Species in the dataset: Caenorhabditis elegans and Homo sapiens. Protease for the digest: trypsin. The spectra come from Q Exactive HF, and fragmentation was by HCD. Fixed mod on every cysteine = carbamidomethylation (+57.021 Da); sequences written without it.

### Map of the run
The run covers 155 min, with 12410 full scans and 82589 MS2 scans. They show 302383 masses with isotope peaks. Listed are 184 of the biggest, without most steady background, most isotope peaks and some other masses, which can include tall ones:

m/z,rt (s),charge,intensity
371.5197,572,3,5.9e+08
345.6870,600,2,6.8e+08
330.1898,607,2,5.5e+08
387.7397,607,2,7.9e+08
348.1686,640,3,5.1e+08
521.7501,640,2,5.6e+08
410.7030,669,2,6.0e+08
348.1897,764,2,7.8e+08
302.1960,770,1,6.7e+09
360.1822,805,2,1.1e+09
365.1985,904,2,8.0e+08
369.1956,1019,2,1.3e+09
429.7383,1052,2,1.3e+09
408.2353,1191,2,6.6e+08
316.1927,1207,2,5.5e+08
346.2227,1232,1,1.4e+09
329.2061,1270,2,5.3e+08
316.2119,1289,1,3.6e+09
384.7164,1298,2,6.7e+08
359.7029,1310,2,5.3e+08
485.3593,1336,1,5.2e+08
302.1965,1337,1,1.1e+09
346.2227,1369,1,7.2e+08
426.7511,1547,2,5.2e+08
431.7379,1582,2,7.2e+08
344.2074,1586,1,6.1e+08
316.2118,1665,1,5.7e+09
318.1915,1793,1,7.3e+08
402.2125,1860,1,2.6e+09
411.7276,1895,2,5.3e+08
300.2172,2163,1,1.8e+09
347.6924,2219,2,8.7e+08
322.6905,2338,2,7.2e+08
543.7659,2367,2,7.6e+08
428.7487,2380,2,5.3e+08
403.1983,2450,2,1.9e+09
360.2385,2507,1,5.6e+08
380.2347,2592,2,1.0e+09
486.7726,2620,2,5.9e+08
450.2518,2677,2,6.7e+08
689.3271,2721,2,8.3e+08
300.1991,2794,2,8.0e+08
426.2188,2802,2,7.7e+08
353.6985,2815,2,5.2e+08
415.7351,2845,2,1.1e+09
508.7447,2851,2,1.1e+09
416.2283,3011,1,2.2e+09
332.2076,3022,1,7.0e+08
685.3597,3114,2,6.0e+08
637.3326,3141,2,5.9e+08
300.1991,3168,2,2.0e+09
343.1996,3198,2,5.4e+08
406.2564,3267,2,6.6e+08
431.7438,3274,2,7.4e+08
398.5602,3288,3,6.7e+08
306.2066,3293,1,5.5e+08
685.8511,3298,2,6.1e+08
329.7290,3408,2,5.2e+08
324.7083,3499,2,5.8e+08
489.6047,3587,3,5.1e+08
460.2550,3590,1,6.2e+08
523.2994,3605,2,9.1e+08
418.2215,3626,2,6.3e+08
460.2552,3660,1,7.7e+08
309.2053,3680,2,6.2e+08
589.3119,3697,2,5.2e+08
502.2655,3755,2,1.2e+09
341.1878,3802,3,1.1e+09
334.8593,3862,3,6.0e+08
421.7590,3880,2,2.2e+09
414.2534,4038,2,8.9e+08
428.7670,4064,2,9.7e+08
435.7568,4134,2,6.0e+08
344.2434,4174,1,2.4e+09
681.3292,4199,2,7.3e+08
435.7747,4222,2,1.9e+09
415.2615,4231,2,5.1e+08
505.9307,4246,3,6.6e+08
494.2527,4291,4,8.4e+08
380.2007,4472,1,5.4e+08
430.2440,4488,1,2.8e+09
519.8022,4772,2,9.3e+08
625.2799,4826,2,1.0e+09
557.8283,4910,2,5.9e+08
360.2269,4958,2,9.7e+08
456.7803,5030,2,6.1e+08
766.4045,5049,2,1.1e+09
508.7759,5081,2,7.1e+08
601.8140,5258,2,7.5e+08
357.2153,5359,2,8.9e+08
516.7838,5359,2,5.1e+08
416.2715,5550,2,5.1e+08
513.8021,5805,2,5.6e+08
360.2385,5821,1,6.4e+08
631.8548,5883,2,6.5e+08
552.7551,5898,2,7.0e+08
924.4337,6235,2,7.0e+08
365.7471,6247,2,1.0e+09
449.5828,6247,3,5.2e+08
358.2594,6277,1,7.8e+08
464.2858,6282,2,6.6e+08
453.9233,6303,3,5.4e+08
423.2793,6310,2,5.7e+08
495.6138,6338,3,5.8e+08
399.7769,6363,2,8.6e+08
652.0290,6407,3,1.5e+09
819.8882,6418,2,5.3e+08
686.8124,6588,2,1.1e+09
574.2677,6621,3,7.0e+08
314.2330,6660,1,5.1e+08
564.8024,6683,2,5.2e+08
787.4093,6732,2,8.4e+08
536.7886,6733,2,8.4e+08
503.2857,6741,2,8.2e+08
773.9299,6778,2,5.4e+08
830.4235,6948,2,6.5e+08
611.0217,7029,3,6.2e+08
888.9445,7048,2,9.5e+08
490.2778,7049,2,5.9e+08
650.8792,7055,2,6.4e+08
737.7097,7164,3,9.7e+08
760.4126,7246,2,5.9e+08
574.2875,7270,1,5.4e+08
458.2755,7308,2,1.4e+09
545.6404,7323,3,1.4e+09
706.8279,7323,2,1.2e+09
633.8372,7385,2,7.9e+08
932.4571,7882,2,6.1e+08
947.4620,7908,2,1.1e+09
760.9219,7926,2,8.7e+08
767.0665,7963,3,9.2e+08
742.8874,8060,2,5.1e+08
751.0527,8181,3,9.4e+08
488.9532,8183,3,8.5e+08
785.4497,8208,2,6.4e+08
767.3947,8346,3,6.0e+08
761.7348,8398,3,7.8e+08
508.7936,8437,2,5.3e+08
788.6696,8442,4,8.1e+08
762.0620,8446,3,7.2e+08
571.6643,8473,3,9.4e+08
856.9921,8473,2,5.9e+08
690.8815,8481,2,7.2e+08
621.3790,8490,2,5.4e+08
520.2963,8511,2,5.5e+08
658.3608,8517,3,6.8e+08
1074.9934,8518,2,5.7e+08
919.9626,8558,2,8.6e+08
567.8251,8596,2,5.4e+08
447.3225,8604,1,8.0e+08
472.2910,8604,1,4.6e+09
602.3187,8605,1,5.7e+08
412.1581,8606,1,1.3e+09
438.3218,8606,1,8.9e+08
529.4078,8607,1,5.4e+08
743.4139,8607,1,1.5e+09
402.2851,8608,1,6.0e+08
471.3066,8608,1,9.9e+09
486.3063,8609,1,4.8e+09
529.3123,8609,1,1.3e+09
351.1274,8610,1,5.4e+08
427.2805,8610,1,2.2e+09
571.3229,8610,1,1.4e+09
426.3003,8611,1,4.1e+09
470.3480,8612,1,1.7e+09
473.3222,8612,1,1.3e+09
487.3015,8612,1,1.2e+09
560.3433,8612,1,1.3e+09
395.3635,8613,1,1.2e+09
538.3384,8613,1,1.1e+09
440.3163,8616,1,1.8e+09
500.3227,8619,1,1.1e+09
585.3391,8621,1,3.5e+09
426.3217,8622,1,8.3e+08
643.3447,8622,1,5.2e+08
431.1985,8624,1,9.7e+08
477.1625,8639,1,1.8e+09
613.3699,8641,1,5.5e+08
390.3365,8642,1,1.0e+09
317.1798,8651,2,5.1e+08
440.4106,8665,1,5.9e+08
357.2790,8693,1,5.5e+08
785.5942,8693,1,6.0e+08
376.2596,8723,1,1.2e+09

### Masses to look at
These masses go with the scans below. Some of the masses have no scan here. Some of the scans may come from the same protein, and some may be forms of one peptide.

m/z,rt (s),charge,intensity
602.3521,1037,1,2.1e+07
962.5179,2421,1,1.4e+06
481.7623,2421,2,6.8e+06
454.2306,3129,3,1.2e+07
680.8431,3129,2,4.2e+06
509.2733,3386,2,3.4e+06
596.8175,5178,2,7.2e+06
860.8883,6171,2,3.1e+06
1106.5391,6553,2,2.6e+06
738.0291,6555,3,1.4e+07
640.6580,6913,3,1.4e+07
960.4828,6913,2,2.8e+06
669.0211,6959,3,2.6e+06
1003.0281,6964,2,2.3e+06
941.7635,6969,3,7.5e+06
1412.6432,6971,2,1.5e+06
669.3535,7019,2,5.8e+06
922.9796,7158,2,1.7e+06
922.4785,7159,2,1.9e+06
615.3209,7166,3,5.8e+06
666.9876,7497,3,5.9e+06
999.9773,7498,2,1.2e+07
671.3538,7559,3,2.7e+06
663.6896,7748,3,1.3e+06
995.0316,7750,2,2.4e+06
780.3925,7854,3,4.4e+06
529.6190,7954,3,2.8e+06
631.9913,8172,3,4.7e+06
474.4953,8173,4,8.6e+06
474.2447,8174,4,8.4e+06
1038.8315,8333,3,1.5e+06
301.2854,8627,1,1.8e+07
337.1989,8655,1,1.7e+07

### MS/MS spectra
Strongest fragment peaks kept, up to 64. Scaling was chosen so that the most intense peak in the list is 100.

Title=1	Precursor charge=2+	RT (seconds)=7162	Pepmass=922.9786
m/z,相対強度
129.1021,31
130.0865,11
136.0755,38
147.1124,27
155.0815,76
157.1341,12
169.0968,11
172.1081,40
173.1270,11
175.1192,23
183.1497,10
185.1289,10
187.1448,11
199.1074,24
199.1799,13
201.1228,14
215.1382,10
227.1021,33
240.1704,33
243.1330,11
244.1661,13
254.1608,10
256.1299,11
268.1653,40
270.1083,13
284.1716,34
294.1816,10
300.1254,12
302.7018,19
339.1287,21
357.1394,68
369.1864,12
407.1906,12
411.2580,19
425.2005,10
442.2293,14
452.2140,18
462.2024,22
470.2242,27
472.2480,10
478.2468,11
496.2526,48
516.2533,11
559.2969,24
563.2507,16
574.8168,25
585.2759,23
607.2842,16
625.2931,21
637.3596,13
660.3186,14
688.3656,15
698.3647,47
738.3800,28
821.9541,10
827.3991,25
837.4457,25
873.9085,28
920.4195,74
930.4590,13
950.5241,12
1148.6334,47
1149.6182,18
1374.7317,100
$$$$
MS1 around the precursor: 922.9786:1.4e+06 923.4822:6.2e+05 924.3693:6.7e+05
Ions assigned:
147.1124,y1
284.1716,y2
496.2526,y4
625.2931,y5
738.3800,y6
837.4457,y7
950.5241,y8
1148.6334,y10
574.8168,y10²⁺
1374.7317,y12
357.1394,b4
470.2242,b5
129.1021,y1-H2O
130.0865,y1-NH3
478.2468,y4-H2O
607.2842,y5-H2O
339.1287,b4-H2O
452.2140,b5-H2O
442.2293,a5
268.1653,internal PGL
411.2580,internal PTIV
425.2005,internal PEPT
637.3596,internal PEPTIV
Proposed peptide: DSPGLPEPTIVIEPDHK isolated at M+1 (confidence 99%)
Protein: Ig-like and fibronectin type-III domain-containing protein 2 (igdb-2, O18023) (or a close relative)

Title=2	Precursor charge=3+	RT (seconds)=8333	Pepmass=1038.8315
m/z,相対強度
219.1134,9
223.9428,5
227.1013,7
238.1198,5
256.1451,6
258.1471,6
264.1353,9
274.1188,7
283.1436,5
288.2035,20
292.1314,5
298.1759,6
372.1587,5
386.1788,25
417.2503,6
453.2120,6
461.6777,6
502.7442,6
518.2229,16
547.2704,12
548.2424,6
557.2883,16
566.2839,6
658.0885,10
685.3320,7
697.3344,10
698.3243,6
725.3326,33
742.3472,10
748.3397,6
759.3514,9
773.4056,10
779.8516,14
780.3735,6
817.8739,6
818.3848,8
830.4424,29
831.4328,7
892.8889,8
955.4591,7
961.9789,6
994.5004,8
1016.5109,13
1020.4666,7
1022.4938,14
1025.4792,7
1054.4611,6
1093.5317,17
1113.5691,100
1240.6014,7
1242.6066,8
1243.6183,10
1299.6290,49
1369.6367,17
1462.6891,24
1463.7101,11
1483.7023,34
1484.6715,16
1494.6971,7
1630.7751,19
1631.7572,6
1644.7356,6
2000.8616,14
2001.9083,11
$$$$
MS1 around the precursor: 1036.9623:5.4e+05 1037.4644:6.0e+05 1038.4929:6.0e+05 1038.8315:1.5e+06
Ions assigned:
288.2035,y2
417.2503,y3
773.4056,y7
830.4424,y8
1016.5109,y9
1113.5691,y10
557.2883,y10²⁺
1242.6066,y11
1299.6290,y12
1462.6891,y13
1630.7751,y15
386.1788,b3
725.3326,b6
1022.4938,b9
1093.5317,b10
547.2704,b10²⁺
1240.6014,b11
1369.6367,b12
685.3320,b12²⁺
1483.7023,b13
742.3472,b13²⁺
453.2120,b8-H2O²⁺
502.7442,b9-H2O²⁺
817.8739,b15-NH3²⁺
697.3344,a6
994.5004,a9
219.1134,internal AF
227.1013,internal EP
298.1759,internal PTV
518.2229,internal PAYGE
1243.6183,y11+i
Proposed peptide: RNDPNQPTVAFENPAYGEPWGGAEVEIR isolated at M+1 (confidence 98%)
Protein: Ig-like and fibronectin type-III domain-containing protein 2 (igdb-2, O18023) (or a close relative)

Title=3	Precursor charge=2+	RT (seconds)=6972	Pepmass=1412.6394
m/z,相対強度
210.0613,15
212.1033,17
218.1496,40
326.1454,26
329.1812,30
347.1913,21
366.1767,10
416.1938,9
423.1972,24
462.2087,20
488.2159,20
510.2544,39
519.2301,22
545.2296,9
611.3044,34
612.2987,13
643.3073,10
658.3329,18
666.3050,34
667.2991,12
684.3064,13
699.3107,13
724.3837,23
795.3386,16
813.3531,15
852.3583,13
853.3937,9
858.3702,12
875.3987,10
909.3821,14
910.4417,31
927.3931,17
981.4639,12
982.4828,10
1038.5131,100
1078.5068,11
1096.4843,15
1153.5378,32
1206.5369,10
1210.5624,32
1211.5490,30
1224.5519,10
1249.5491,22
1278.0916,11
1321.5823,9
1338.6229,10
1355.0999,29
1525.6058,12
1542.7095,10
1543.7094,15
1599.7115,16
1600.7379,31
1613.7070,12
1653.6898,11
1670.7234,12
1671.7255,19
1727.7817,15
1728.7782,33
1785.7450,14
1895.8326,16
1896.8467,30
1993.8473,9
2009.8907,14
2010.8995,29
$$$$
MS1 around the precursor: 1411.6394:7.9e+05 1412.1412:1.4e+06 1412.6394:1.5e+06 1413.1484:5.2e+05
Ions assigned:
218.1496,y2
347.1913,y3
510.2544,y4
611.3044,y5
724.3837,y6
910.4417,y8
1038.5131,y10
1153.5378,y11
1210.5624,y12
1338.6229,y13
1542.7095,y15
1599.7115,y16
1727.7817,y18
2009.8907,y22
212.1033,b3
326.1454,b5
423.1972,b6
684.3064,b9
813.3531,b10
927.3931,b12
329.1812,y3-H2O
1321.5823,y13-NH3
462.2087,b7-H2O
519.2301,b8-H2O
666.3050,b9-H2O
795.3386,b10-H2O
852.3583,b11-H2O
909.3821,b12-H2O
366.1767,internal PGGPG
488.2159,internal PGGFE
1543.7094,y15+i
1728.7782,y18+i
2010.8995,y22+i
Proposed peptide: GGPGGPGGFEGGPAGAGGFQGN[Deamidated]GAGELTYEAK isolated at M+2 (confidence 90%)
Protein: Transthyretin-like family protein (ttr-50, G5EE48)

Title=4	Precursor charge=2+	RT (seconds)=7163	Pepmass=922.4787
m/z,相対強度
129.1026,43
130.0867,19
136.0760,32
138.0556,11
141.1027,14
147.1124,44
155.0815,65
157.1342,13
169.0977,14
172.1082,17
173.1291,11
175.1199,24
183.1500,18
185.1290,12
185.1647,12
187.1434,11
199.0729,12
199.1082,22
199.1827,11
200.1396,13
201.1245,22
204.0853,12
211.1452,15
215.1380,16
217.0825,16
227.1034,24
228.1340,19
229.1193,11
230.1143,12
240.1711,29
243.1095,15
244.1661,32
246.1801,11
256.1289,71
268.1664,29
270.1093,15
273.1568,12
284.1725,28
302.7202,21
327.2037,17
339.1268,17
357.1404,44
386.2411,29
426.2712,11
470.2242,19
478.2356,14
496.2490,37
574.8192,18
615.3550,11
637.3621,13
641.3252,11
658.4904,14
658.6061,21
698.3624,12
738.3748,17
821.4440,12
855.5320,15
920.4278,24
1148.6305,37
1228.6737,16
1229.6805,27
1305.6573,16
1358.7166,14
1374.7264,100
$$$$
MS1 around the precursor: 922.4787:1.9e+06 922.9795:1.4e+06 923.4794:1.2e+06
Ions assigned:
147.1124,y1
284.1725,y2
496.2490,y4
738.3748,y6
1148.6305,y10
574.8192,y10²⁺
1374.7264,y12
821.4440,y15²⁺
357.1404,b4
470.2242,b5
129.1026,y1-H2O
130.0867,y1-NH3
478.2356,y4-H2O
339.1268,b4-H2O
268.1664,internal PGL
Proposed peptide: DSPGLPEPTIVIEPDHK (confidence 99%)
Protein: Ig-like and fibronectin type-III domain-containing protein 2 (igdb-2, O18023) (or a close relative)

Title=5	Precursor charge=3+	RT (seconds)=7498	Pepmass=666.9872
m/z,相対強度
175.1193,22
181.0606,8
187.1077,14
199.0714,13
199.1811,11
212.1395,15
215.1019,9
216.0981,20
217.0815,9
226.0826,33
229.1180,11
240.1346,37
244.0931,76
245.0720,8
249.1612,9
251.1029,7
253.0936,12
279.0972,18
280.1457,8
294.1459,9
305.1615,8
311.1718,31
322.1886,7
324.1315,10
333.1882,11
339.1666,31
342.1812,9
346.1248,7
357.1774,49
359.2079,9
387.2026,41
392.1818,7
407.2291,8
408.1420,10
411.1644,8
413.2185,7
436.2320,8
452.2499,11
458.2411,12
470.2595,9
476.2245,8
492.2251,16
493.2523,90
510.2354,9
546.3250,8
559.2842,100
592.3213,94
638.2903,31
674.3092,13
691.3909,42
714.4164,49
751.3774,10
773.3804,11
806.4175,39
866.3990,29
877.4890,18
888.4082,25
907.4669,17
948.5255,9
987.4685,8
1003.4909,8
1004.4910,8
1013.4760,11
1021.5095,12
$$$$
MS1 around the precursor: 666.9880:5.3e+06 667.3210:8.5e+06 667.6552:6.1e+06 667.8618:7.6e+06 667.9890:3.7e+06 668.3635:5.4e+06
Ions assigned:
175.1193,y1
322.1886,y2
436.2320,y3
493.2523,y4
592.3213,y5
691.3909,y6
806.4175,y7
907.4669,y8
1021.5095,y9
244.0931,b2
357.1774,b3
470.2595,b4
305.1615,y2-NH3
476.2245,y4-NH3
1003.4909,y9-H2O
1004.4910,y9-NH3
226.0826,b2-H2O
339.1666,b3-H2O
452.2499,b4-H2O
216.0981,a2
187.1077,internal DV-CO
199.0714,internal TD-H2O
215.1019,internal DV
217.0815,internal TD
251.1029,internal YD-CO
279.0972,internal YD
346.1248,internal DET
392.1818,internal IYD
408.1420,internal YDE
Proposed peptide: ENIIYDETNTDVVGNFR (confidence 99%)
Protein: Transthyretin-like family protein (ttr-50, G5EE48)

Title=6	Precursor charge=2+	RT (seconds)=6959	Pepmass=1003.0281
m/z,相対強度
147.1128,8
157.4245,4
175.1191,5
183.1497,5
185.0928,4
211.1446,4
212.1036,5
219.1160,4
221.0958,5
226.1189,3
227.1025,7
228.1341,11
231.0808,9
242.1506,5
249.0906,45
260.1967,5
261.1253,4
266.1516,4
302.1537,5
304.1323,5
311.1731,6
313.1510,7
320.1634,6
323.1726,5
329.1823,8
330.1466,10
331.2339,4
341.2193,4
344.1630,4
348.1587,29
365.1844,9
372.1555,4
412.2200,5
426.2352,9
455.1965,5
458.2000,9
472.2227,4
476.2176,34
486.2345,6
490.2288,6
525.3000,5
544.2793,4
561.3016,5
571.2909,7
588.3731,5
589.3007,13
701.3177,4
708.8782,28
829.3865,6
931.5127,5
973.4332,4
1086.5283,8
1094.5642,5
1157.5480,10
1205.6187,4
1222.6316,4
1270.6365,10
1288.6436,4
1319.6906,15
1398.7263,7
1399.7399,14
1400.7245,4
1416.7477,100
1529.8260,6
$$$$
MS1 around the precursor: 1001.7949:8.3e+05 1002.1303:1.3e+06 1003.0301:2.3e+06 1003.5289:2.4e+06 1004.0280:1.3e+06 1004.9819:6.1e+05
Ions assigned:
147.1128,y1
260.1967,y2
331.2339,y3
588.3731,y6
931.5127,y9
1222.6316,y11
1319.6906,y12
1416.7477,y13
708.8782,y13²⁺
1529.8260,y14
249.0906,b2
348.1587,b3
476.2176,b4
589.3007,b5
1205.6187,y11-NH3
1398.7263,y13-H2O
185.0928,b2-CH4SO
231.0808,b2-H2O
330.1466,b3-H2O
412.2200,b4-CH4SO
525.3000,b5-CH4SO
571.2909,b5-H2O
221.0958,a2
320.1634,a3
183.1497,internal LP-CO
211.1446,internal LP
226.1189,internal PQ
228.1341,internal VQ
242.1506,internal QL
311.1731,internal TVQ-H2O
323.1726,internal PPQ
329.1823,internal TVQ
341.2193,internal VQL
486.2345,internal PPQY
490.2288,internal PQYT
Proposed peptide: M[Oxidation]TVQLPPQYTNQGSLALK (confidence 99%)
Protein: Transthyretin-like family protein (ttr-50, G5EE48)

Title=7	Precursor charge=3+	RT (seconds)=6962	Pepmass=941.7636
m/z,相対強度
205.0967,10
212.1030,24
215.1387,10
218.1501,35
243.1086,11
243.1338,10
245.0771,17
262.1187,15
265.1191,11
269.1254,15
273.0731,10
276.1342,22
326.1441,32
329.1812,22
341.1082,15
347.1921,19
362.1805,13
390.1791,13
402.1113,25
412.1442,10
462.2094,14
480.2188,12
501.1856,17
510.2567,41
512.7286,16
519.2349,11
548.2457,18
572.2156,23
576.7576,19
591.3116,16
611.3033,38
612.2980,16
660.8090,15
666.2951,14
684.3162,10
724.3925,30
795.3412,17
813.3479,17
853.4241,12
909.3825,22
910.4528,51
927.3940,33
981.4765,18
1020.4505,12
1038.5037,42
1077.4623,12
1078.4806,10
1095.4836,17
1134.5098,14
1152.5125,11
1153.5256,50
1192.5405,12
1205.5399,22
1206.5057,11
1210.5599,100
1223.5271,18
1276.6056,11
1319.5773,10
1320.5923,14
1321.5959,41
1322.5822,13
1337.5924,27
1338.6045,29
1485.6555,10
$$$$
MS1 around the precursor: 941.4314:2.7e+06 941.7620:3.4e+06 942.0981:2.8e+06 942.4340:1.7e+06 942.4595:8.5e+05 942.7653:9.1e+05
Ions assigned:
218.1501,y2
347.1921,y3
510.2567,y4
611.3033,y5
724.3925,y6
853.4241,y7
910.4528,y8
981.4765,y9
1038.5037,y10
1153.5256,y11
1210.5599,y12
1338.6045,y13
212.1030,b3
269.1254,b4
326.1441,b5
480.2188,b7
684.3162,b9
813.3479,b10
927.3940,b12
1095.4836,b14
1152.5125,b15
1223.5271,b16
1337.5924,b18
329.1812,y3-H2O
1192.5405,y12-H2O
1320.5923,y13-H2O
1321.5959,y13-NH3
660.8090,y13-H2O²⁺
462.2094,b7-H2O
519.2349,b8-H2O
666.2951,b9-H2O
795.3412,b10-H2O
909.3825,b12-H2O
1077.4623,b14-H2O
1134.5098,b15-H2O
1205.5399,b16-H2O
1319.5773,b18-H2O
205.0967,internal GF
215.1387,internal LT
243.1086,internal GAGG
243.1338,internal EL
262.1187,internal GGF
265.1191,internal TY
276.1342,internal FQ
390.1791,internal GGFQ
Proposed peptide: GGPGGPGGFEGGPAGAGGFQGN[Deamidated]GAGELTYEAK isolated at M+1 (confidence 90%)
Protein: Transthyretin-like family protein (ttr-50, G5EE48)

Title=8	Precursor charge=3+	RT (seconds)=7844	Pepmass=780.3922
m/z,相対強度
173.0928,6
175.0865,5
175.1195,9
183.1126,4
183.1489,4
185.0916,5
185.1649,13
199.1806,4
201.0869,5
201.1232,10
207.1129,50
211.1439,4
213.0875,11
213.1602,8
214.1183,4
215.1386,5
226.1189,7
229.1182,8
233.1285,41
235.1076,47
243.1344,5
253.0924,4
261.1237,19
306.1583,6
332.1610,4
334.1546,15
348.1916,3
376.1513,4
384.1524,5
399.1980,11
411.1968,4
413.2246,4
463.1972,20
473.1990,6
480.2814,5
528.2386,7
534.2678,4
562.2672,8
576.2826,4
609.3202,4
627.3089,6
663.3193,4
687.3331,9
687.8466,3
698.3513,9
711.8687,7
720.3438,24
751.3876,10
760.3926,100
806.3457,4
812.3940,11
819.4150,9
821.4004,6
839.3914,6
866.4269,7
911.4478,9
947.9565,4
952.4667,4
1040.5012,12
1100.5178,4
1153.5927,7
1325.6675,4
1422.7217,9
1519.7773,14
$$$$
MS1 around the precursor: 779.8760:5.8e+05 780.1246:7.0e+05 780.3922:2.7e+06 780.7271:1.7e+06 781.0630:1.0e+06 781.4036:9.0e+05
Ions assigned:
399.1980,y3
528.2386,y4
627.3089,y5
698.3513,y6
812.3940,y7
911.4478,y8
1040.5012,y9
1153.5927,y10
1325.6675,y12
1422.7217,y13
711.8687,y13²⁺
1519.7773,y14
760.3926,y14²⁺
866.4269,y16²⁺
947.9565,y17²⁺
235.1076,b2
348.1916,b3
751.3876,y14-H2O²⁺
207.1129,a2
173.0928,internal TA
183.1489,internal LP-CO
185.0916,internal PD-CO
201.1232,internal EV-CO
211.1439,internal LP
213.0875,internal PD
214.1183,internal VN
215.1386,internal IE-CO
229.1182,internal EV
233.1285,internal PY-CO
243.1344,internal IE
253.0924,internal HD
261.1237,internal PY
376.1513,internal YPD
480.2814,internal PPTAI
609.3202,internal PPTAIE
Proposed peptide: AYLPYPDPPTAIEVNAVEHDK (confidence 99%)
Protein: Ig-like and fibronectin type-III domain-containing protein 2 (igdb-2, O18023)

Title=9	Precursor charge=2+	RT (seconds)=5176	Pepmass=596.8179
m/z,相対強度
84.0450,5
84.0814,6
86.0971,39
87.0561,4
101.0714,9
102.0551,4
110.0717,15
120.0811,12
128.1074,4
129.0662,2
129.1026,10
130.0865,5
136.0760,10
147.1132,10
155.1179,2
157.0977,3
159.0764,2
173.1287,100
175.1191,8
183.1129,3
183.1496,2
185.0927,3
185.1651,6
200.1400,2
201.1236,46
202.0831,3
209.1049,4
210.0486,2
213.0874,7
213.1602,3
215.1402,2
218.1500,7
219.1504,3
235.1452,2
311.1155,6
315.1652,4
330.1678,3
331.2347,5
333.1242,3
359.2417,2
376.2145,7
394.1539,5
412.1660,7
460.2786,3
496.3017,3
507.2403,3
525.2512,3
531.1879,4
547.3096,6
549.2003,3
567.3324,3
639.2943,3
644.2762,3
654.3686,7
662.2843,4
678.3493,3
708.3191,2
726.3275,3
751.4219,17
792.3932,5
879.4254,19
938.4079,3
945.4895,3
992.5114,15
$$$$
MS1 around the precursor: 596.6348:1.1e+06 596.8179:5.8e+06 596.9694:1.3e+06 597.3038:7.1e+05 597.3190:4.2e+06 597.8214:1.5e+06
Ions assigned:
147.1132,y1
218.1500,y2
331.2347,y3
460.2786,y4
547.3096,y5
678.3493,y6
792.3932,y7
879.4254,y8
992.5114,y9
201.1236,b2
129.1026,y1-H2O
130.0865,y1-NH3
200.1400,y2-H2O
183.1129,b2-H2O
173.1287,a2
185.1651,internal VI-CO
202.0831,internal SN
213.1602,internal VI
315.1652,internal ISN
330.1678,internal SEI
333.1242,internal SNM
84.0450,imm. E-H2O
84.0814,imm. K-NH3
86.0971,imm. L/I
87.0561,imm. N
102.0551,imm. E
Proposed peptide: TVISNMSEIAK (confidence 99%)
Protein: Eukaryotic translation initiation factor 5 (C37C3.2, Q22918)

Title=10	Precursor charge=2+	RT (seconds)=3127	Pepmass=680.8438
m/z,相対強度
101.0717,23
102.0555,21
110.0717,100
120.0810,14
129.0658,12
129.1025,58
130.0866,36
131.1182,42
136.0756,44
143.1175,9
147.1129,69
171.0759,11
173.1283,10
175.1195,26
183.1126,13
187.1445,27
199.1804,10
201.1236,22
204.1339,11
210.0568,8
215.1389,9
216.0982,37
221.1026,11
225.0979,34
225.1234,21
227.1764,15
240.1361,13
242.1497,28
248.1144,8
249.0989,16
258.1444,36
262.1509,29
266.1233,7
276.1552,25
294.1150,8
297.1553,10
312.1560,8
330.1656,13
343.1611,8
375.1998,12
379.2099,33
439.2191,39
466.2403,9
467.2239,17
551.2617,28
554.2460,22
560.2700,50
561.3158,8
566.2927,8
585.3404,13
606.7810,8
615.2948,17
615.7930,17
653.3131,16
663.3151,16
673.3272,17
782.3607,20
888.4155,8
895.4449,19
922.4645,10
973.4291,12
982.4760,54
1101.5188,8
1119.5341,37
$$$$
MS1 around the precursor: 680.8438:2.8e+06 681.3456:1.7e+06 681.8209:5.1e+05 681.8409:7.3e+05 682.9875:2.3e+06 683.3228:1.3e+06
Ions assigned:
147.1129,y1
276.1552,y2
439.2191,y3
554.2460,y4
653.3131,y5
782.3607,y6
895.4449,y7
982.4760,y8
1119.5341,y9
560.2700,y9²⁺
242.1497,b2
379.2099,b3
466.2403,b4
922.4645,b8
129.1025,y1-H2O
130.0866,y1-NH3
258.1444,y2-H2O
1101.5188,y9-H2O
551.2617,y9-H2O²⁺
615.2948,y10-H2O²⁺
615.7930,y10-NH3²⁺
225.1234,b2-NH3
561.3158,b5-H2O
173.1283,internal SI-CO
183.1126,internal SI-H2O
201.1236,internal SI
225.0979,internal HS
266.1233,internal QH
312.1560,internal SIE-H2O
330.1656,internal SIE
467.2239,internal HSIE
101.0717,imm. Q
102.0555,imm. E
110.0717,imm. H
136.0756,imm. Y
Proposed peptide: IQHSIEVDYEK (confidence 99%)
Protein: Ig-like and fibronectin type-III domain-containing protein 2 (igdb-2, O18023)

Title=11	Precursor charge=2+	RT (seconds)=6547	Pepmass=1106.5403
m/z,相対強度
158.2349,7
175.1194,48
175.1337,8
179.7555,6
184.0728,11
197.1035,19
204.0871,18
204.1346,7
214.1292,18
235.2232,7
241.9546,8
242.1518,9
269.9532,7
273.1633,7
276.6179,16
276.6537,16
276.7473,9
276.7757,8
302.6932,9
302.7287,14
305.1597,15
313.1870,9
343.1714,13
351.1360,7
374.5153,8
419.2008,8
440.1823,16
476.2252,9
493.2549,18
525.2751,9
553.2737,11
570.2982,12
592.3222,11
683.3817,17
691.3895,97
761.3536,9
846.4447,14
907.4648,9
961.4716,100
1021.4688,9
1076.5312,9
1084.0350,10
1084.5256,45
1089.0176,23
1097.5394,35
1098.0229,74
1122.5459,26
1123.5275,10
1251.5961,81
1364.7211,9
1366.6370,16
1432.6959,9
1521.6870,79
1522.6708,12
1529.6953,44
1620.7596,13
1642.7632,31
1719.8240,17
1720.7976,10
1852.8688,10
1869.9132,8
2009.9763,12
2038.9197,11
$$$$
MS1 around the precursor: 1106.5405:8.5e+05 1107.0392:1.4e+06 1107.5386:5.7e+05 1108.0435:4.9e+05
Relative to scan 5, the neutral mass is about 213.13 Da heavier. Shared peaks include scan 5's y1, y4, y5, y6 and y8. Shifted by that mass: that scan's b3 to 570.2982 (b5 here), b4 to 683.3817 (b6 here).
Ions assigned:
175.1194,y1
493.2549,y4
592.3222,y5
691.3895,y6
907.4648,y8
1122.5459,y10
1251.5961,y11
1366.6370,y12
1529.6953,y13
1642.7632,y14
1869.9132,y16
214.1292,b2
343.1714,b3
570.2982,b5
683.3817,b6
846.4447,b7
961.4716,b8
1521.6870,b13
761.3536,b13²⁺
1620.7596,b14
1719.8240,b15
305.1597,y2-NH3
419.2008,y3-NH3
476.2252,y4-NH3
1852.8688,y16-NH3
197.1035,b2-NH3
440.1823,b4-NH3
553.2737,b5-NH3
1097.5394,prec-H2O²⁺
1098.0229,prec-NH3²⁺
Proposed peptide: GRENIIYDETNTDVVGNFR (confidence 99%)
Protein: Transthyretin-like family protein (ttr-50, G5EE48)

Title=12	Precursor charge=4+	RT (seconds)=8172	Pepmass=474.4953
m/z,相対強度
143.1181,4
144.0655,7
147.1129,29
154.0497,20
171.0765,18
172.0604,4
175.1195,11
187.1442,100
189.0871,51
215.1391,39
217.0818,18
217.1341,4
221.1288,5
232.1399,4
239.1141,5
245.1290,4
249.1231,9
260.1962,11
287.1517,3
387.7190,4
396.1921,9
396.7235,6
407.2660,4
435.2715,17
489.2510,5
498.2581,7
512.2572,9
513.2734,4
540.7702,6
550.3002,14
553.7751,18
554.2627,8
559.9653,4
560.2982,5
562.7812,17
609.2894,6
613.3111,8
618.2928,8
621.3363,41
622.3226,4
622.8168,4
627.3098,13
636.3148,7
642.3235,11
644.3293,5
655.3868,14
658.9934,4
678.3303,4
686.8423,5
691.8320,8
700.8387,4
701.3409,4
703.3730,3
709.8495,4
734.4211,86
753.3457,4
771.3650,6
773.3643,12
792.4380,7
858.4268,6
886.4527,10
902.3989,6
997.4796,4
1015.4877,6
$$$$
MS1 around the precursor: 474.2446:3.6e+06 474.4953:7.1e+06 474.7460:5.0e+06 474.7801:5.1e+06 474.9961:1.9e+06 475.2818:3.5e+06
Ions assigned:
147.1129,y1
260.1962,y2
407.2660,y3
655.3868,y5
792.4380,y6
396.7235,y6²⁺
559.9653,y13³⁺
217.0818,b2
387.7190,y6-H2O²⁺
189.0871,a2
560.2982,y13³⁺+i
Proposed peptide: SEEQRLDMLHTFFLK isolated at M+1 (confidence 75%)
Protein: Eukaryotic translation initiation factor 5 (C37C3.2, Q22918), if the peptide is right

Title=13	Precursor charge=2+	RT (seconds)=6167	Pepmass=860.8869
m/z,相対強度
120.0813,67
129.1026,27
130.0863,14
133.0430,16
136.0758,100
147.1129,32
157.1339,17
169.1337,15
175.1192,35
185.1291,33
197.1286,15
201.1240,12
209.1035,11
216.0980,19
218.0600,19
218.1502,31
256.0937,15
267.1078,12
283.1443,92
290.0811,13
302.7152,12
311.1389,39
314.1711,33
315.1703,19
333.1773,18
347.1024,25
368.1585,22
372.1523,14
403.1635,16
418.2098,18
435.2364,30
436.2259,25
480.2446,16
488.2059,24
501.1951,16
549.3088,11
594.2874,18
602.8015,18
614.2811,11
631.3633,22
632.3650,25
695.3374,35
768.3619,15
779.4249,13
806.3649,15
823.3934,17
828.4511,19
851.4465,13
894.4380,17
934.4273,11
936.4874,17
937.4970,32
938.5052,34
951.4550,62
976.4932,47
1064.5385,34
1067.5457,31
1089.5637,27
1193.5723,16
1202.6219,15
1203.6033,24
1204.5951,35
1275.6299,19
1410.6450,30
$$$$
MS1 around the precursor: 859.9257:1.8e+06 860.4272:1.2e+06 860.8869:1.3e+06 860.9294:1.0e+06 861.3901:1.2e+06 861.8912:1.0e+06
Ions assigned:
147.1129,y1
218.1502,y2
333.1773,y3
480.2446,y4
594.2874,y5
695.3374,y6
823.3934,y7
894.4380,y8
951.4550,y9
1064.5385,y10
1193.5723,y11
1410.6450,y13
311.1389,b2
368.1585,b3
129.1026,y1-H2O
130.0863,y1-NH3
201.1240,y2-NH3
315.1703,y3-H2O
806.3649,y7-NH3
934.4273,y9-NH3
283.1443,a2
216.0980,internal TN
218.0600,internal GC
290.0811,internal CE
347.1024,internal GCE
403.1635,internal CEL
120.0813,imm. F
133.0430,imm. C(cam)
136.0758,imm. Y
Proposed peptide: YFGCELGAQTNFDAK (confidence 99%)
Protein: Eukaryotic translation initiation factor 5 (C37C3.2, Q22918)

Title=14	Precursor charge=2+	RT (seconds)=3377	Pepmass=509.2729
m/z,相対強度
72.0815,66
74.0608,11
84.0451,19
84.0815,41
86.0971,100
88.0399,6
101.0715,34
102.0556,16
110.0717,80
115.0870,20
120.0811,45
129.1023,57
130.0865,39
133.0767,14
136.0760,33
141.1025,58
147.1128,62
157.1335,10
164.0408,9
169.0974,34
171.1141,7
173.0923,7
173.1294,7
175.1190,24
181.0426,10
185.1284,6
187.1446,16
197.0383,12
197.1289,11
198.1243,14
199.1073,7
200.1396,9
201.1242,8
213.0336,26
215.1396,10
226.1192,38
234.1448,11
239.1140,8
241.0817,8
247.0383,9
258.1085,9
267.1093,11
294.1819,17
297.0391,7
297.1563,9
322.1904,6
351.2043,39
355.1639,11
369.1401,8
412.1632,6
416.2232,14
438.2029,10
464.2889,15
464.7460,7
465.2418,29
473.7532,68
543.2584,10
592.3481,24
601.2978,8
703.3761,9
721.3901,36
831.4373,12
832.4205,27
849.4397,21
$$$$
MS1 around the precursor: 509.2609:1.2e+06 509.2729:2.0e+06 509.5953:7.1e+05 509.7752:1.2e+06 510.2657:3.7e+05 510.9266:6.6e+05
Ions assigned:
147.1128,y1
294.1819,y2
351.2043,y3
464.2889,y4
592.3481,y6
721.3901,y7
849.4397,y8
473.7532,y9²⁺
169.0974,b2
297.1563,b3
129.1023,y1-H2O
130.0865,y1-NH3
703.3761,y7-H2O
831.4373,y8-H2O
832.4205,y8-NH3
416.2232,y8-H2O²⁺
464.7460,y9-H2O²⁺
465.2418,y9-NH3²⁺
141.1025,a2
157.1335,internal AI-CO
171.1141,internal IG
185.1284,internal AI
198.1243,internal PQ-CO
226.1192,internal PQ
258.1085,internal QE
355.1639,internal PQE
84.0451,imm. E-H2O
84.0815,imm. K-NH3
86.0971,imm. L/I
101.0715,imm. Q
102.0556,imm. E
120.0811,imm. F
Proposed peptide: APQEGAIGFK (confidence 99%)
Protein: 26S proteasome non-ATPase regulatory subunit 3 (rpn-3, Q04908)

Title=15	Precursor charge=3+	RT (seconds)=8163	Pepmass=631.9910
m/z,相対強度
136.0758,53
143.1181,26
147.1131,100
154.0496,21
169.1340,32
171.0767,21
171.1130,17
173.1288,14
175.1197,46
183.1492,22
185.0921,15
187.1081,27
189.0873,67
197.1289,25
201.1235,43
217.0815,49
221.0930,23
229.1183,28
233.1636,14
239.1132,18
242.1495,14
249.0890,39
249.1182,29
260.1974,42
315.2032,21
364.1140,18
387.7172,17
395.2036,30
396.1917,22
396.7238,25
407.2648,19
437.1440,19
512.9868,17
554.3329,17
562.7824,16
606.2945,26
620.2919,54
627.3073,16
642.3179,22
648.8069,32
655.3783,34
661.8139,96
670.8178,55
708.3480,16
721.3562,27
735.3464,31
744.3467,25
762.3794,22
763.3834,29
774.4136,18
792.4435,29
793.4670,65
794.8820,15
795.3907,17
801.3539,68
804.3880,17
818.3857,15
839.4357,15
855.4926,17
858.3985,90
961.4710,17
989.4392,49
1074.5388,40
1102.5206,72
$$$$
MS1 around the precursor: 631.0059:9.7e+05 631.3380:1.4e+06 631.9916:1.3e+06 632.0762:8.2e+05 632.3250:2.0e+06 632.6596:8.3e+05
Ions assigned:
147.1131,y1
260.1974,y2
407.2648,y3
554.3329,y4
655.3783,y5
792.4435,y6
396.7238,y6²⁺
839.4357,y13²⁺
217.0815,b2
858.3985,b7
989.4392,b8
1102.5206,b9
620.2919,b10²⁺
670.8178,b11²⁺
744.3467,b12²⁺
387.7172,y6-H2O²⁺
661.8139,b11-H2O²⁺
735.3464,b12-H2O²⁺
189.0873,a2
201.1235,internal LD-CO
229.1183,internal LD
239.1132,internal HT
396.1917,internal TFF
Proposed peptide: SEEQRLDMLHTFFLK (confidence 99%)
Protein: Eukaryotic translation initiation factor 5 (C37C3.2, Q22918)

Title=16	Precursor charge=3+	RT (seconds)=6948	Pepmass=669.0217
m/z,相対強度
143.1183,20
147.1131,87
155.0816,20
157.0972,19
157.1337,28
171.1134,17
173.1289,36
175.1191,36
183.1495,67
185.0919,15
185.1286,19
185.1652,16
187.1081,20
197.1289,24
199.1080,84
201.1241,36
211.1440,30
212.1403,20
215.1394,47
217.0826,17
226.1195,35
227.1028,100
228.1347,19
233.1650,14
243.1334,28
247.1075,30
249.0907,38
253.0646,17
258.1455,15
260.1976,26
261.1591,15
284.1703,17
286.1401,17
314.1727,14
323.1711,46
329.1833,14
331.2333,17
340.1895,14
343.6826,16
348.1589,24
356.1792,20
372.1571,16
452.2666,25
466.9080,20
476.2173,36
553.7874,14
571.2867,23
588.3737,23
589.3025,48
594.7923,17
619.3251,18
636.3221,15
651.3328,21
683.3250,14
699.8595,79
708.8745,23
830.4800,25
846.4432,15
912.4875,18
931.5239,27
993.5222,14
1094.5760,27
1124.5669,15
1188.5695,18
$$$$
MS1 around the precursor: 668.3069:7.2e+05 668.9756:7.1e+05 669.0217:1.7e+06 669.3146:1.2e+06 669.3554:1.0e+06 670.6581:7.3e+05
Same neutral mass as scan 6, at another charge and at about the same time. Shared peaks include scan 6's b4, b5, y1, y2, y3, y6, y9 and y13²⁺.
Ions assigned:
147.1131,y1
260.1976,y2
331.2333,y3
588.3737,y6
830.4800,y8
931.5239,y9
1094.5760,y10
708.8745,y13²⁺
249.0907,b2
348.1589,b3
476.2173,b4
589.3025,b5
185.0919,b2-CH4SO
571.2867,b5-H2O
258.1455,internal GSL
323.1711,internal PPQ
329.1833,internal TVQ
Proposed peptide: M[Oxidation]TVQLPPQYTNQGSLALK (confidence 99%)
Protein: Transthyretin-like family protein (ttr-50, G5EE48)

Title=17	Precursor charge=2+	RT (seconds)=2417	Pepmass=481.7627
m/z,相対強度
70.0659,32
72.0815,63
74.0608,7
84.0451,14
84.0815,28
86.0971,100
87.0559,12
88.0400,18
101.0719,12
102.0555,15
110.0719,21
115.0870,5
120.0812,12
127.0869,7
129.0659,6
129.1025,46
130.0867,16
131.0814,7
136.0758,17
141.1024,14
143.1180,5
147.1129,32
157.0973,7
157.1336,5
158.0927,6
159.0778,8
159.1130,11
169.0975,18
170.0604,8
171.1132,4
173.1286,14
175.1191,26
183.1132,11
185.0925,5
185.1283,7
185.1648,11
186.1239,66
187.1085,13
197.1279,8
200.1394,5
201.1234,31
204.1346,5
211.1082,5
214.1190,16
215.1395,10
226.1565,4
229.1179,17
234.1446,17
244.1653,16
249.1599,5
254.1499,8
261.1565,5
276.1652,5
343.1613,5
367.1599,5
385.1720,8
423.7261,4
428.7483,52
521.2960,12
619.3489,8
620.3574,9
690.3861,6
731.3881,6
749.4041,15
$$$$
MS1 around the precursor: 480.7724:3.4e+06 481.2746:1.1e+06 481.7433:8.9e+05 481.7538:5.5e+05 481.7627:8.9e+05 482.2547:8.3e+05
Ions assigned:
147.1129,y1
234.1446,y2
521.2960,y5
620.3574,y6
749.4041,y7
214.1190,b2
343.1613,b3
129.1025,y1-H2O
130.0867,y1-NH3
731.3881,y7-H2O
87.0559,a1
186.1239,a2
72.0815,imm. V
84.0451,imm. E-H2O
84.0815,imm. K-NH3
86.0971,imm. L/I
102.0555,imm. E
Proposed peptide: NVEVSSISK (confidence 99%)
Protein: Ig-like and fibronectin type-III domain-containing protein 2 (igdb-2, O18023) (or a close relative)

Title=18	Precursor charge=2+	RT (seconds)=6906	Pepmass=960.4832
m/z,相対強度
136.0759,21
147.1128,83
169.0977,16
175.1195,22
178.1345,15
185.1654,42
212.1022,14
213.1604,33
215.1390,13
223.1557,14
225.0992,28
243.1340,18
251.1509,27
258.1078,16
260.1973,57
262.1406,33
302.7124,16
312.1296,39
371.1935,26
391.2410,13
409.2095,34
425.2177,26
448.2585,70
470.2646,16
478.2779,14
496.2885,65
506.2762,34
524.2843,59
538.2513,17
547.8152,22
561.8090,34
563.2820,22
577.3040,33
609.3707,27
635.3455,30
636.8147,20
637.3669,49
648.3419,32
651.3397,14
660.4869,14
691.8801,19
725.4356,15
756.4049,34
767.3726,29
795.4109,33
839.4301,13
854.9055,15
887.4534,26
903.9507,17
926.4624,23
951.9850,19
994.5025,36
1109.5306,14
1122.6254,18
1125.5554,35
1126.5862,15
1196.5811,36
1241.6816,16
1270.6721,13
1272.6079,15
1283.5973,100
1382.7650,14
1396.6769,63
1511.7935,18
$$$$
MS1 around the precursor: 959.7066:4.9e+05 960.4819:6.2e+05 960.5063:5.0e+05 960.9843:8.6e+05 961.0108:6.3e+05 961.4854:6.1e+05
Ions assigned:
147.1128,y1
260.1973,y2
391.2410,y3
448.2585,y4
577.3040,y5
648.3419,y6
795.4109,y7
994.5025,y9
1109.5306,y10
1196.5811,y11
1283.5973,y12
1396.6769,y13
767.3726,y14²⁺
903.9507,y17²⁺
213.1604,b2
524.2843,b5
637.3669,b6
926.4624,b9
1125.5554,b11
563.2820,b11²⁺
1272.6079,b12
636.8147,b12²⁺
506.2762,b5-H2O
185.1654,a2
496.2885,a5
609.3707,a6
223.1557,internal HL-CO
225.0992,internal SH
251.1509,internal HL
258.1078,internal AEG
312.1296,internal SSH
425.2177,internal SSHL
Proposed peptide: LVSSHLSSDAQFAEGMLK (confidence 99%)
Protein: 26S proteasome non-ATPase regulatory subunit 3 (rpn-3, Q04908)

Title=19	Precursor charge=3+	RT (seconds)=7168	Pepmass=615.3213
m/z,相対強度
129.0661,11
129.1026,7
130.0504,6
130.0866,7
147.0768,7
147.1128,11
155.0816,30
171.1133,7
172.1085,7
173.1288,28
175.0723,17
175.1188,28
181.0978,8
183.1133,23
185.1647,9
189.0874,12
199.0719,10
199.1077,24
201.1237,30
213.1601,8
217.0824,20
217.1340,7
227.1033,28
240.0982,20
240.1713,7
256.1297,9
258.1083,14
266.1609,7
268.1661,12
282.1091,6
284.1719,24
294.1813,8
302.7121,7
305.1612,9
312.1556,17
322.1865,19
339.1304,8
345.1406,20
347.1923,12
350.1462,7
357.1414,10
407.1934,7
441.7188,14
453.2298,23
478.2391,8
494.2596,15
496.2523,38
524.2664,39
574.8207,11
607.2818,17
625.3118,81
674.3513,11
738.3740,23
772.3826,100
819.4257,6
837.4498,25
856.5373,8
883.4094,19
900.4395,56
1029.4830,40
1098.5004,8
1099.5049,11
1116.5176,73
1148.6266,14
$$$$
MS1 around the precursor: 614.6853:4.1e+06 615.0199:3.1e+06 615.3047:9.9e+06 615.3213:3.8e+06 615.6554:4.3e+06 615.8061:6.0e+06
Same neutral mass as scan 4, at another charge and at about the same time. Shared peaks include scan 4's b4, y1, y2, y4, y6, y10 and y10²⁺.
Ions assigned:
147.1128,y1
284.1719,y2
496.2523,y4
738.3740,y6
837.4498,y7
1148.6266,y10
574.8207,y10²⁺
357.1414,b4
129.1026,y1-H2O
130.0866,y1-NH3
266.1609,y2-H2O
478.2391,y4-H2O
607.2818,y5-H2O
282.1091,b3-H2O
339.1304,b4-H2O
175.0723,a2
Proposed peptide: DSPGLPEPTIVIEPDHK (confidence 90%)
Protein: Ig-like and fibronectin type-III domain-containing protein 2 (igdb-2, O18023) (or a close relative)

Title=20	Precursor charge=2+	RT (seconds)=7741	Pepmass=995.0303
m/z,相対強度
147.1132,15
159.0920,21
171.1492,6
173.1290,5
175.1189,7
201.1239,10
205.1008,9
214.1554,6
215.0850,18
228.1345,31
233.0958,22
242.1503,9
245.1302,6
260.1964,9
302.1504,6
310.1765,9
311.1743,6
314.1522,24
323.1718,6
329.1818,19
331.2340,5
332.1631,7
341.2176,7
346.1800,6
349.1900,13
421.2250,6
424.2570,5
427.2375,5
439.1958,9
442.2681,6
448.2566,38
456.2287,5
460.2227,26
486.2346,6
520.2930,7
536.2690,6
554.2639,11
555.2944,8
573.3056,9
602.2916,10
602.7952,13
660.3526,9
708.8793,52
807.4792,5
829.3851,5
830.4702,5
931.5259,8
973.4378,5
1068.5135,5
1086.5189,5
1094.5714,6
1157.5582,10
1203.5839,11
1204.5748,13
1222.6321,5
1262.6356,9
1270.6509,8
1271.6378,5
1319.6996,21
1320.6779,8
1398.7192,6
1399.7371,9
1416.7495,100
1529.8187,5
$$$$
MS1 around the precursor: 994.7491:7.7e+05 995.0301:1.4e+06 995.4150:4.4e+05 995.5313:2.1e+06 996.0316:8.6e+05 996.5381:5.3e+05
Against scan 6, the neutral mass is about 16.00 Da lighter. Shared peaks include scan 6's y2, y3, y9, y11, y12, y13, y13²⁺ and y14. Moved by the same mass: that scan's b2 to 233.0958, b3 to 332.1631, b4 to 460.2227, b5 to 573.3056.
Ions assigned:
147.1132,y1
260.1964,y2
331.2340,y3
830.4702,y8
931.5259,y9
1094.5714,y10
1222.6321,y11
1319.6996,y12
660.3526,y12²⁺
1416.7495,y13
708.8793,y13²⁺
1529.8187,y14
233.0958,b2
332.1631,b3
460.2227,b4
573.3056,b5
1398.7192,y13-H2O
1399.7371,y13-NH3
215.0850,b2-H2O
314.1522,b3-H2O
555.2944,b5-H2O
205.1008,a2
173.1290,internal TV-CO
201.1239,internal TV
214.1554,internal QL-CO
228.1345,internal VQ
242.1503,internal QL
311.1743,internal TVQ-H2O
323.1718,internal PPQ
329.1818,internal TVQ
341.2176,internal VQL
442.2681,internal TVQL
486.2346,internal PPQY
Proposed peptide: MTVQLPPQYTNQGSLALK (confidence 99%)
Protein: Transthyretin-like family protein (ttr-50, G5EE48)

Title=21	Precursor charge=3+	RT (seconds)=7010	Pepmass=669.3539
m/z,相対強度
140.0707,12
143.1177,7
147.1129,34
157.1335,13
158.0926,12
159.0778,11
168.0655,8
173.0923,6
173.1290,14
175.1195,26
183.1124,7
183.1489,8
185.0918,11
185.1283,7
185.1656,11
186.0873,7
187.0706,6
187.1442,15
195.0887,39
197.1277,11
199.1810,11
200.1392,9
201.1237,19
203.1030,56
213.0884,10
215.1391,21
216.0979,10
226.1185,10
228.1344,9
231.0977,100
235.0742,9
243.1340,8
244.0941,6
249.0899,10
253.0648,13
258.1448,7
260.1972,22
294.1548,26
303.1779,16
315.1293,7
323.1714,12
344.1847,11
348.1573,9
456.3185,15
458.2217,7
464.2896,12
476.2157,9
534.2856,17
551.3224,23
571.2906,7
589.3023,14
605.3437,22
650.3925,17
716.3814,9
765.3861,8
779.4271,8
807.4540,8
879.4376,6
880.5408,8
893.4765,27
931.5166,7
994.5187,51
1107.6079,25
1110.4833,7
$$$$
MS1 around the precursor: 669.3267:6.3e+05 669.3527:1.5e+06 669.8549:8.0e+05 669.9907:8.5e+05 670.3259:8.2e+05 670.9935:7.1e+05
Ions assigned:
147.1129,y1
260.1972,y2
931.5166,y9
249.0899,b2
348.1573,b3
476.2157,b4
589.3023,b5
185.0918,b2-CH4SO
571.2906,b5-H2O
765.3861,b7-H2O
Proposed peptide: M[Oxidation]TVQLPPQYTNQGSLALK isolated at M+1 (confidence 75%)
Protein: Transthyretin-like family protein (ttr-50, G5EE48), if the peptide is right

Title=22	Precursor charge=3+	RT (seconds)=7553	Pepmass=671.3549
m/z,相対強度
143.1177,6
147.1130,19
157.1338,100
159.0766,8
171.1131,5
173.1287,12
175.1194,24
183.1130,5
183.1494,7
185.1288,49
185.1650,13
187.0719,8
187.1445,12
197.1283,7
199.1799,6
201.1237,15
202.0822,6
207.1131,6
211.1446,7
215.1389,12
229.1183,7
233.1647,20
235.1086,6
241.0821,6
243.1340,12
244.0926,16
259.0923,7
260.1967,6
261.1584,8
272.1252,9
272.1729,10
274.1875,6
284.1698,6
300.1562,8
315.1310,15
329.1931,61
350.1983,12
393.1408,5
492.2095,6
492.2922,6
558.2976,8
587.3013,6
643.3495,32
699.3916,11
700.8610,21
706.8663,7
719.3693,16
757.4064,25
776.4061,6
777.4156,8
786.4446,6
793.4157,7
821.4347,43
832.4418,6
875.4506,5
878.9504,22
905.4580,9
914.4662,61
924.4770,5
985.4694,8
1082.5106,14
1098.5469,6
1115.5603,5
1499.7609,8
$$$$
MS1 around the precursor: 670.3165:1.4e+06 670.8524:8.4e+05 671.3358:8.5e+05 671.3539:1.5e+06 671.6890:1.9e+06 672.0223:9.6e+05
Ions assigned:
175.1194,y1
272.1729,y2
329.1931,y3
699.3916,y6
350.1983,y6²⁺
558.2976,y10²⁺
643.3495,y12²⁺
700.8610,y13²⁺
757.4064,y14²⁺
821.4347,y16²⁺
878.9504,y17²⁺
914.4662,y18²⁺
185.1288,b2
985.4694,y9-NH3
1098.5469,y10-NH3
905.4580,y18-H2O²⁺
776.4061,b16-NH3²⁺
157.1338,a2
143.1177,internal AV-CO
159.0766,internal AD-CO
171.1131,internal AV
187.0719,internal AD
187.1445,internal IT-CO
197.1283,internal IT-H2O
201.1237,internal ID-CO
215.1389,internal IT
229.1183,internal ID
244.0926,internal ADG
300.1562,internal IAD
315.1310,internal ADGA
Proposed peptide: AIADGAIDAVITSDVRDGPR (confidence 99%)
Protein: 26S proteasome non-ATPase regulatory subunit 3 (rpn-3, Q04908)

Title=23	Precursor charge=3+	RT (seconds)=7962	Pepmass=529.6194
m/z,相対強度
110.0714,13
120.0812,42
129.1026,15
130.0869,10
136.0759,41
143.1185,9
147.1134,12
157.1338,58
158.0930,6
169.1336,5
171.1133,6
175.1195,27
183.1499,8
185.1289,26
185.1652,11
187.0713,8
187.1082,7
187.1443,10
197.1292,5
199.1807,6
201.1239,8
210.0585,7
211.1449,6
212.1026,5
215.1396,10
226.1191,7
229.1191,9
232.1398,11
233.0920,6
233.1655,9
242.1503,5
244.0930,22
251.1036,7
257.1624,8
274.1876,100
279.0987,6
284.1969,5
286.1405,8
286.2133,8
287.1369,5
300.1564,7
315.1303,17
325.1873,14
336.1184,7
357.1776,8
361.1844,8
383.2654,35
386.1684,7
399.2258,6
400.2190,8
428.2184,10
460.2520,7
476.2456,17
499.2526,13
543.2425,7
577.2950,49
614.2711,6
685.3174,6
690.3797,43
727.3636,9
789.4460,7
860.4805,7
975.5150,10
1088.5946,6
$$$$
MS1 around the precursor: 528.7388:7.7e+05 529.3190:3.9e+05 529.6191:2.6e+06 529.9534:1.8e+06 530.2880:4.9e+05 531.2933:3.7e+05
Against scan 22, this peptide measures about 425.21 Da lighter. Shared peaks include scan 22's b2 and y1. Shifted by that mass: scan 22's y6 to 274.1876 (y2 here).
Ions assigned:
175.1195,y1
274.1876,y2
476.2456,y4
577.2950,y5
690.3797,y6
789.4460,y7
860.4805,y8
975.5150,y9
1088.5946,y10
185.1289,b2
428.2184,b5
499.2526,b6
727.3636,b8
158.0930,y1-NH3
257.1624,y2-NH3
157.1338,a2
400.2190,a5
143.1185,internal AV-CO
171.1133,internal AV
187.0713,internal AD
187.1443,internal IT-CO
197.1292,internal IT-H2O
201.1239,internal ID-CO
215.1396,internal IT
229.1191,internal ID
242.1503,internal GAI
244.0930,internal ADG
284.1969,internal AVI
286.1405,internal DAV
300.1564,internal IAD
315.1303,internal ADGA
357.1776,internal IADG
399.2258,internal IDAV
Proposed peptide: AIADGAIDAVITSDVR (confidence 99%)
Protein: 26S proteasome non-ATPase regulatory subunit 3 (rpn-3, Q04908)

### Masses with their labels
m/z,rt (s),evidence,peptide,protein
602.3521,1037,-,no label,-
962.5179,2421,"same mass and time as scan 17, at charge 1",NVEVSSISK,igdb-2 (or a close relative)
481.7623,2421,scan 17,NVEVSSISK,igdb-2 (or a close relative)
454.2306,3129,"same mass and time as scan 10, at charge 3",IQHSIEVDYEK,igdb-2
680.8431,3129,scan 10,IQHSIEVDYEK,igdb-2
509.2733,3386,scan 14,APQEGAIGFK,rpn-3
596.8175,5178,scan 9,TVISNMSEIAK,C37C3.2
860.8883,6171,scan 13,YFGCELGAQTNFDAK,C37C3.2
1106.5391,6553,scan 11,GRENIIYDETNTDVVGNFR,ttr-50
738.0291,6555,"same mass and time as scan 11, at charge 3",GRENIIYDETNTDVVGNFR,ttr-50
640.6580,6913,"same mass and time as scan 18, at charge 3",LVSSHLSSDAQFAEGMLK,rpn-3
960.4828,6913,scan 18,LVSSHLSSDAQFAEGMLK,rpn-3
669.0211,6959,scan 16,M[Oxidation]TVQLPPQYTNQGSLALK,ttr-50
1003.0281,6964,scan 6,M[Oxidation]TVQLPPQYTNQGSLALK,ttr-50
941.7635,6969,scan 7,GGPGGPGGFEGGPAGAGGFQGN[Deamidated]GAGELTYEAK isolated at M+1,ttr-50
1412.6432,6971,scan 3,GGPGGPGGFEGGPAGAGGFQGN[Deamidated]GAGELTYEAK isolated at M+2,ttr-50
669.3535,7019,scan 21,M[Oxidation]TVQLPPQYTNQGSLALK isolated at M+1 (uncertain),"ttr-50, if the peptide is right"
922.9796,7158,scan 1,DSPGLPEPTIVIEPDHK isolated at M+1,igdb-2 (or a close relative)
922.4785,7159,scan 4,DSPGLPEPTIVIEPDHK,igdb-2 (or a close relative)
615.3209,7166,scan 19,DSPGLPEPTIVIEPDHK,igdb-2 (or a close relative)
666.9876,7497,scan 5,ENIIYDETNTDVVGNFR,ttr-50
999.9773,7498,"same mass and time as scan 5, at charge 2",ENIIYDETNTDVVGNFR,ttr-50
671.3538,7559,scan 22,AIADGAIDAVITSDVRDGPR,rpn-3
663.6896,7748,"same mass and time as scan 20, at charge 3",MTVQLPPQYTNQGSLALK,ttr-50
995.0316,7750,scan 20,MTVQLPPQYTNQGSLALK,ttr-50
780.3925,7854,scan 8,AYLPYPDPPTAIEVNAVEHDK,igdb-2
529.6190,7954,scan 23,AIADGAIDAVITSDVR,rpn-3
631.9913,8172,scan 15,SEEQRLDMLHTFFLK,C37C3.2
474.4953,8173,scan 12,SEEQRLDMLHTFFLK isolated at M+1 (uncertain),"C37C3.2, if the peptide is right"
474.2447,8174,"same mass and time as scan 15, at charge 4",SEEQRLDMLHTFFLK,C37C3.2
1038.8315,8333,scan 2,RNDPNQPTVAFENPAYGEPWGGAEVEIR isolated at M+1,igdb-2 (or a close relative)
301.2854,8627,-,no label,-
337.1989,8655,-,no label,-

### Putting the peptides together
- Scans 1, 2, 4, 8, 10, 17 and 19: 5 peptides of Ig-like and fibronectin type-III domain-containing protein 2 (igdb-2, O18023). These scans cover residues 96-106, 283-303, 830-838, 1020-1036 and 1453-1480 of its 1526 residues. 3 of the peptides could also come from a close relative.
- Scans 3, 5, 6, 7, 11, 16 and 20: 4 peptides of Transthyretin-like family protein (ttr-50, G5EE48). These scans cover residues 25-56, 79-97 and 131-148 of its 213 residues. Scan 21 may belong here too.
- Scans 9, 13 and 15: 3 peptides of Eukaryotic translation initiation factor 5 (C37C3.2, Q22918). These scans cover residues 34-44, 56-70 and 218-232 of its 436 residues. Scan 12 may belong here too.
- Scans 14, 18, 22 and 23: 4 peptides of 26S proteasome non-ATPase regulatory subunit 3 (rpn-3, Q04908). These scans cover residues 76-93, 284-293 and 409-428 of its 504 residues.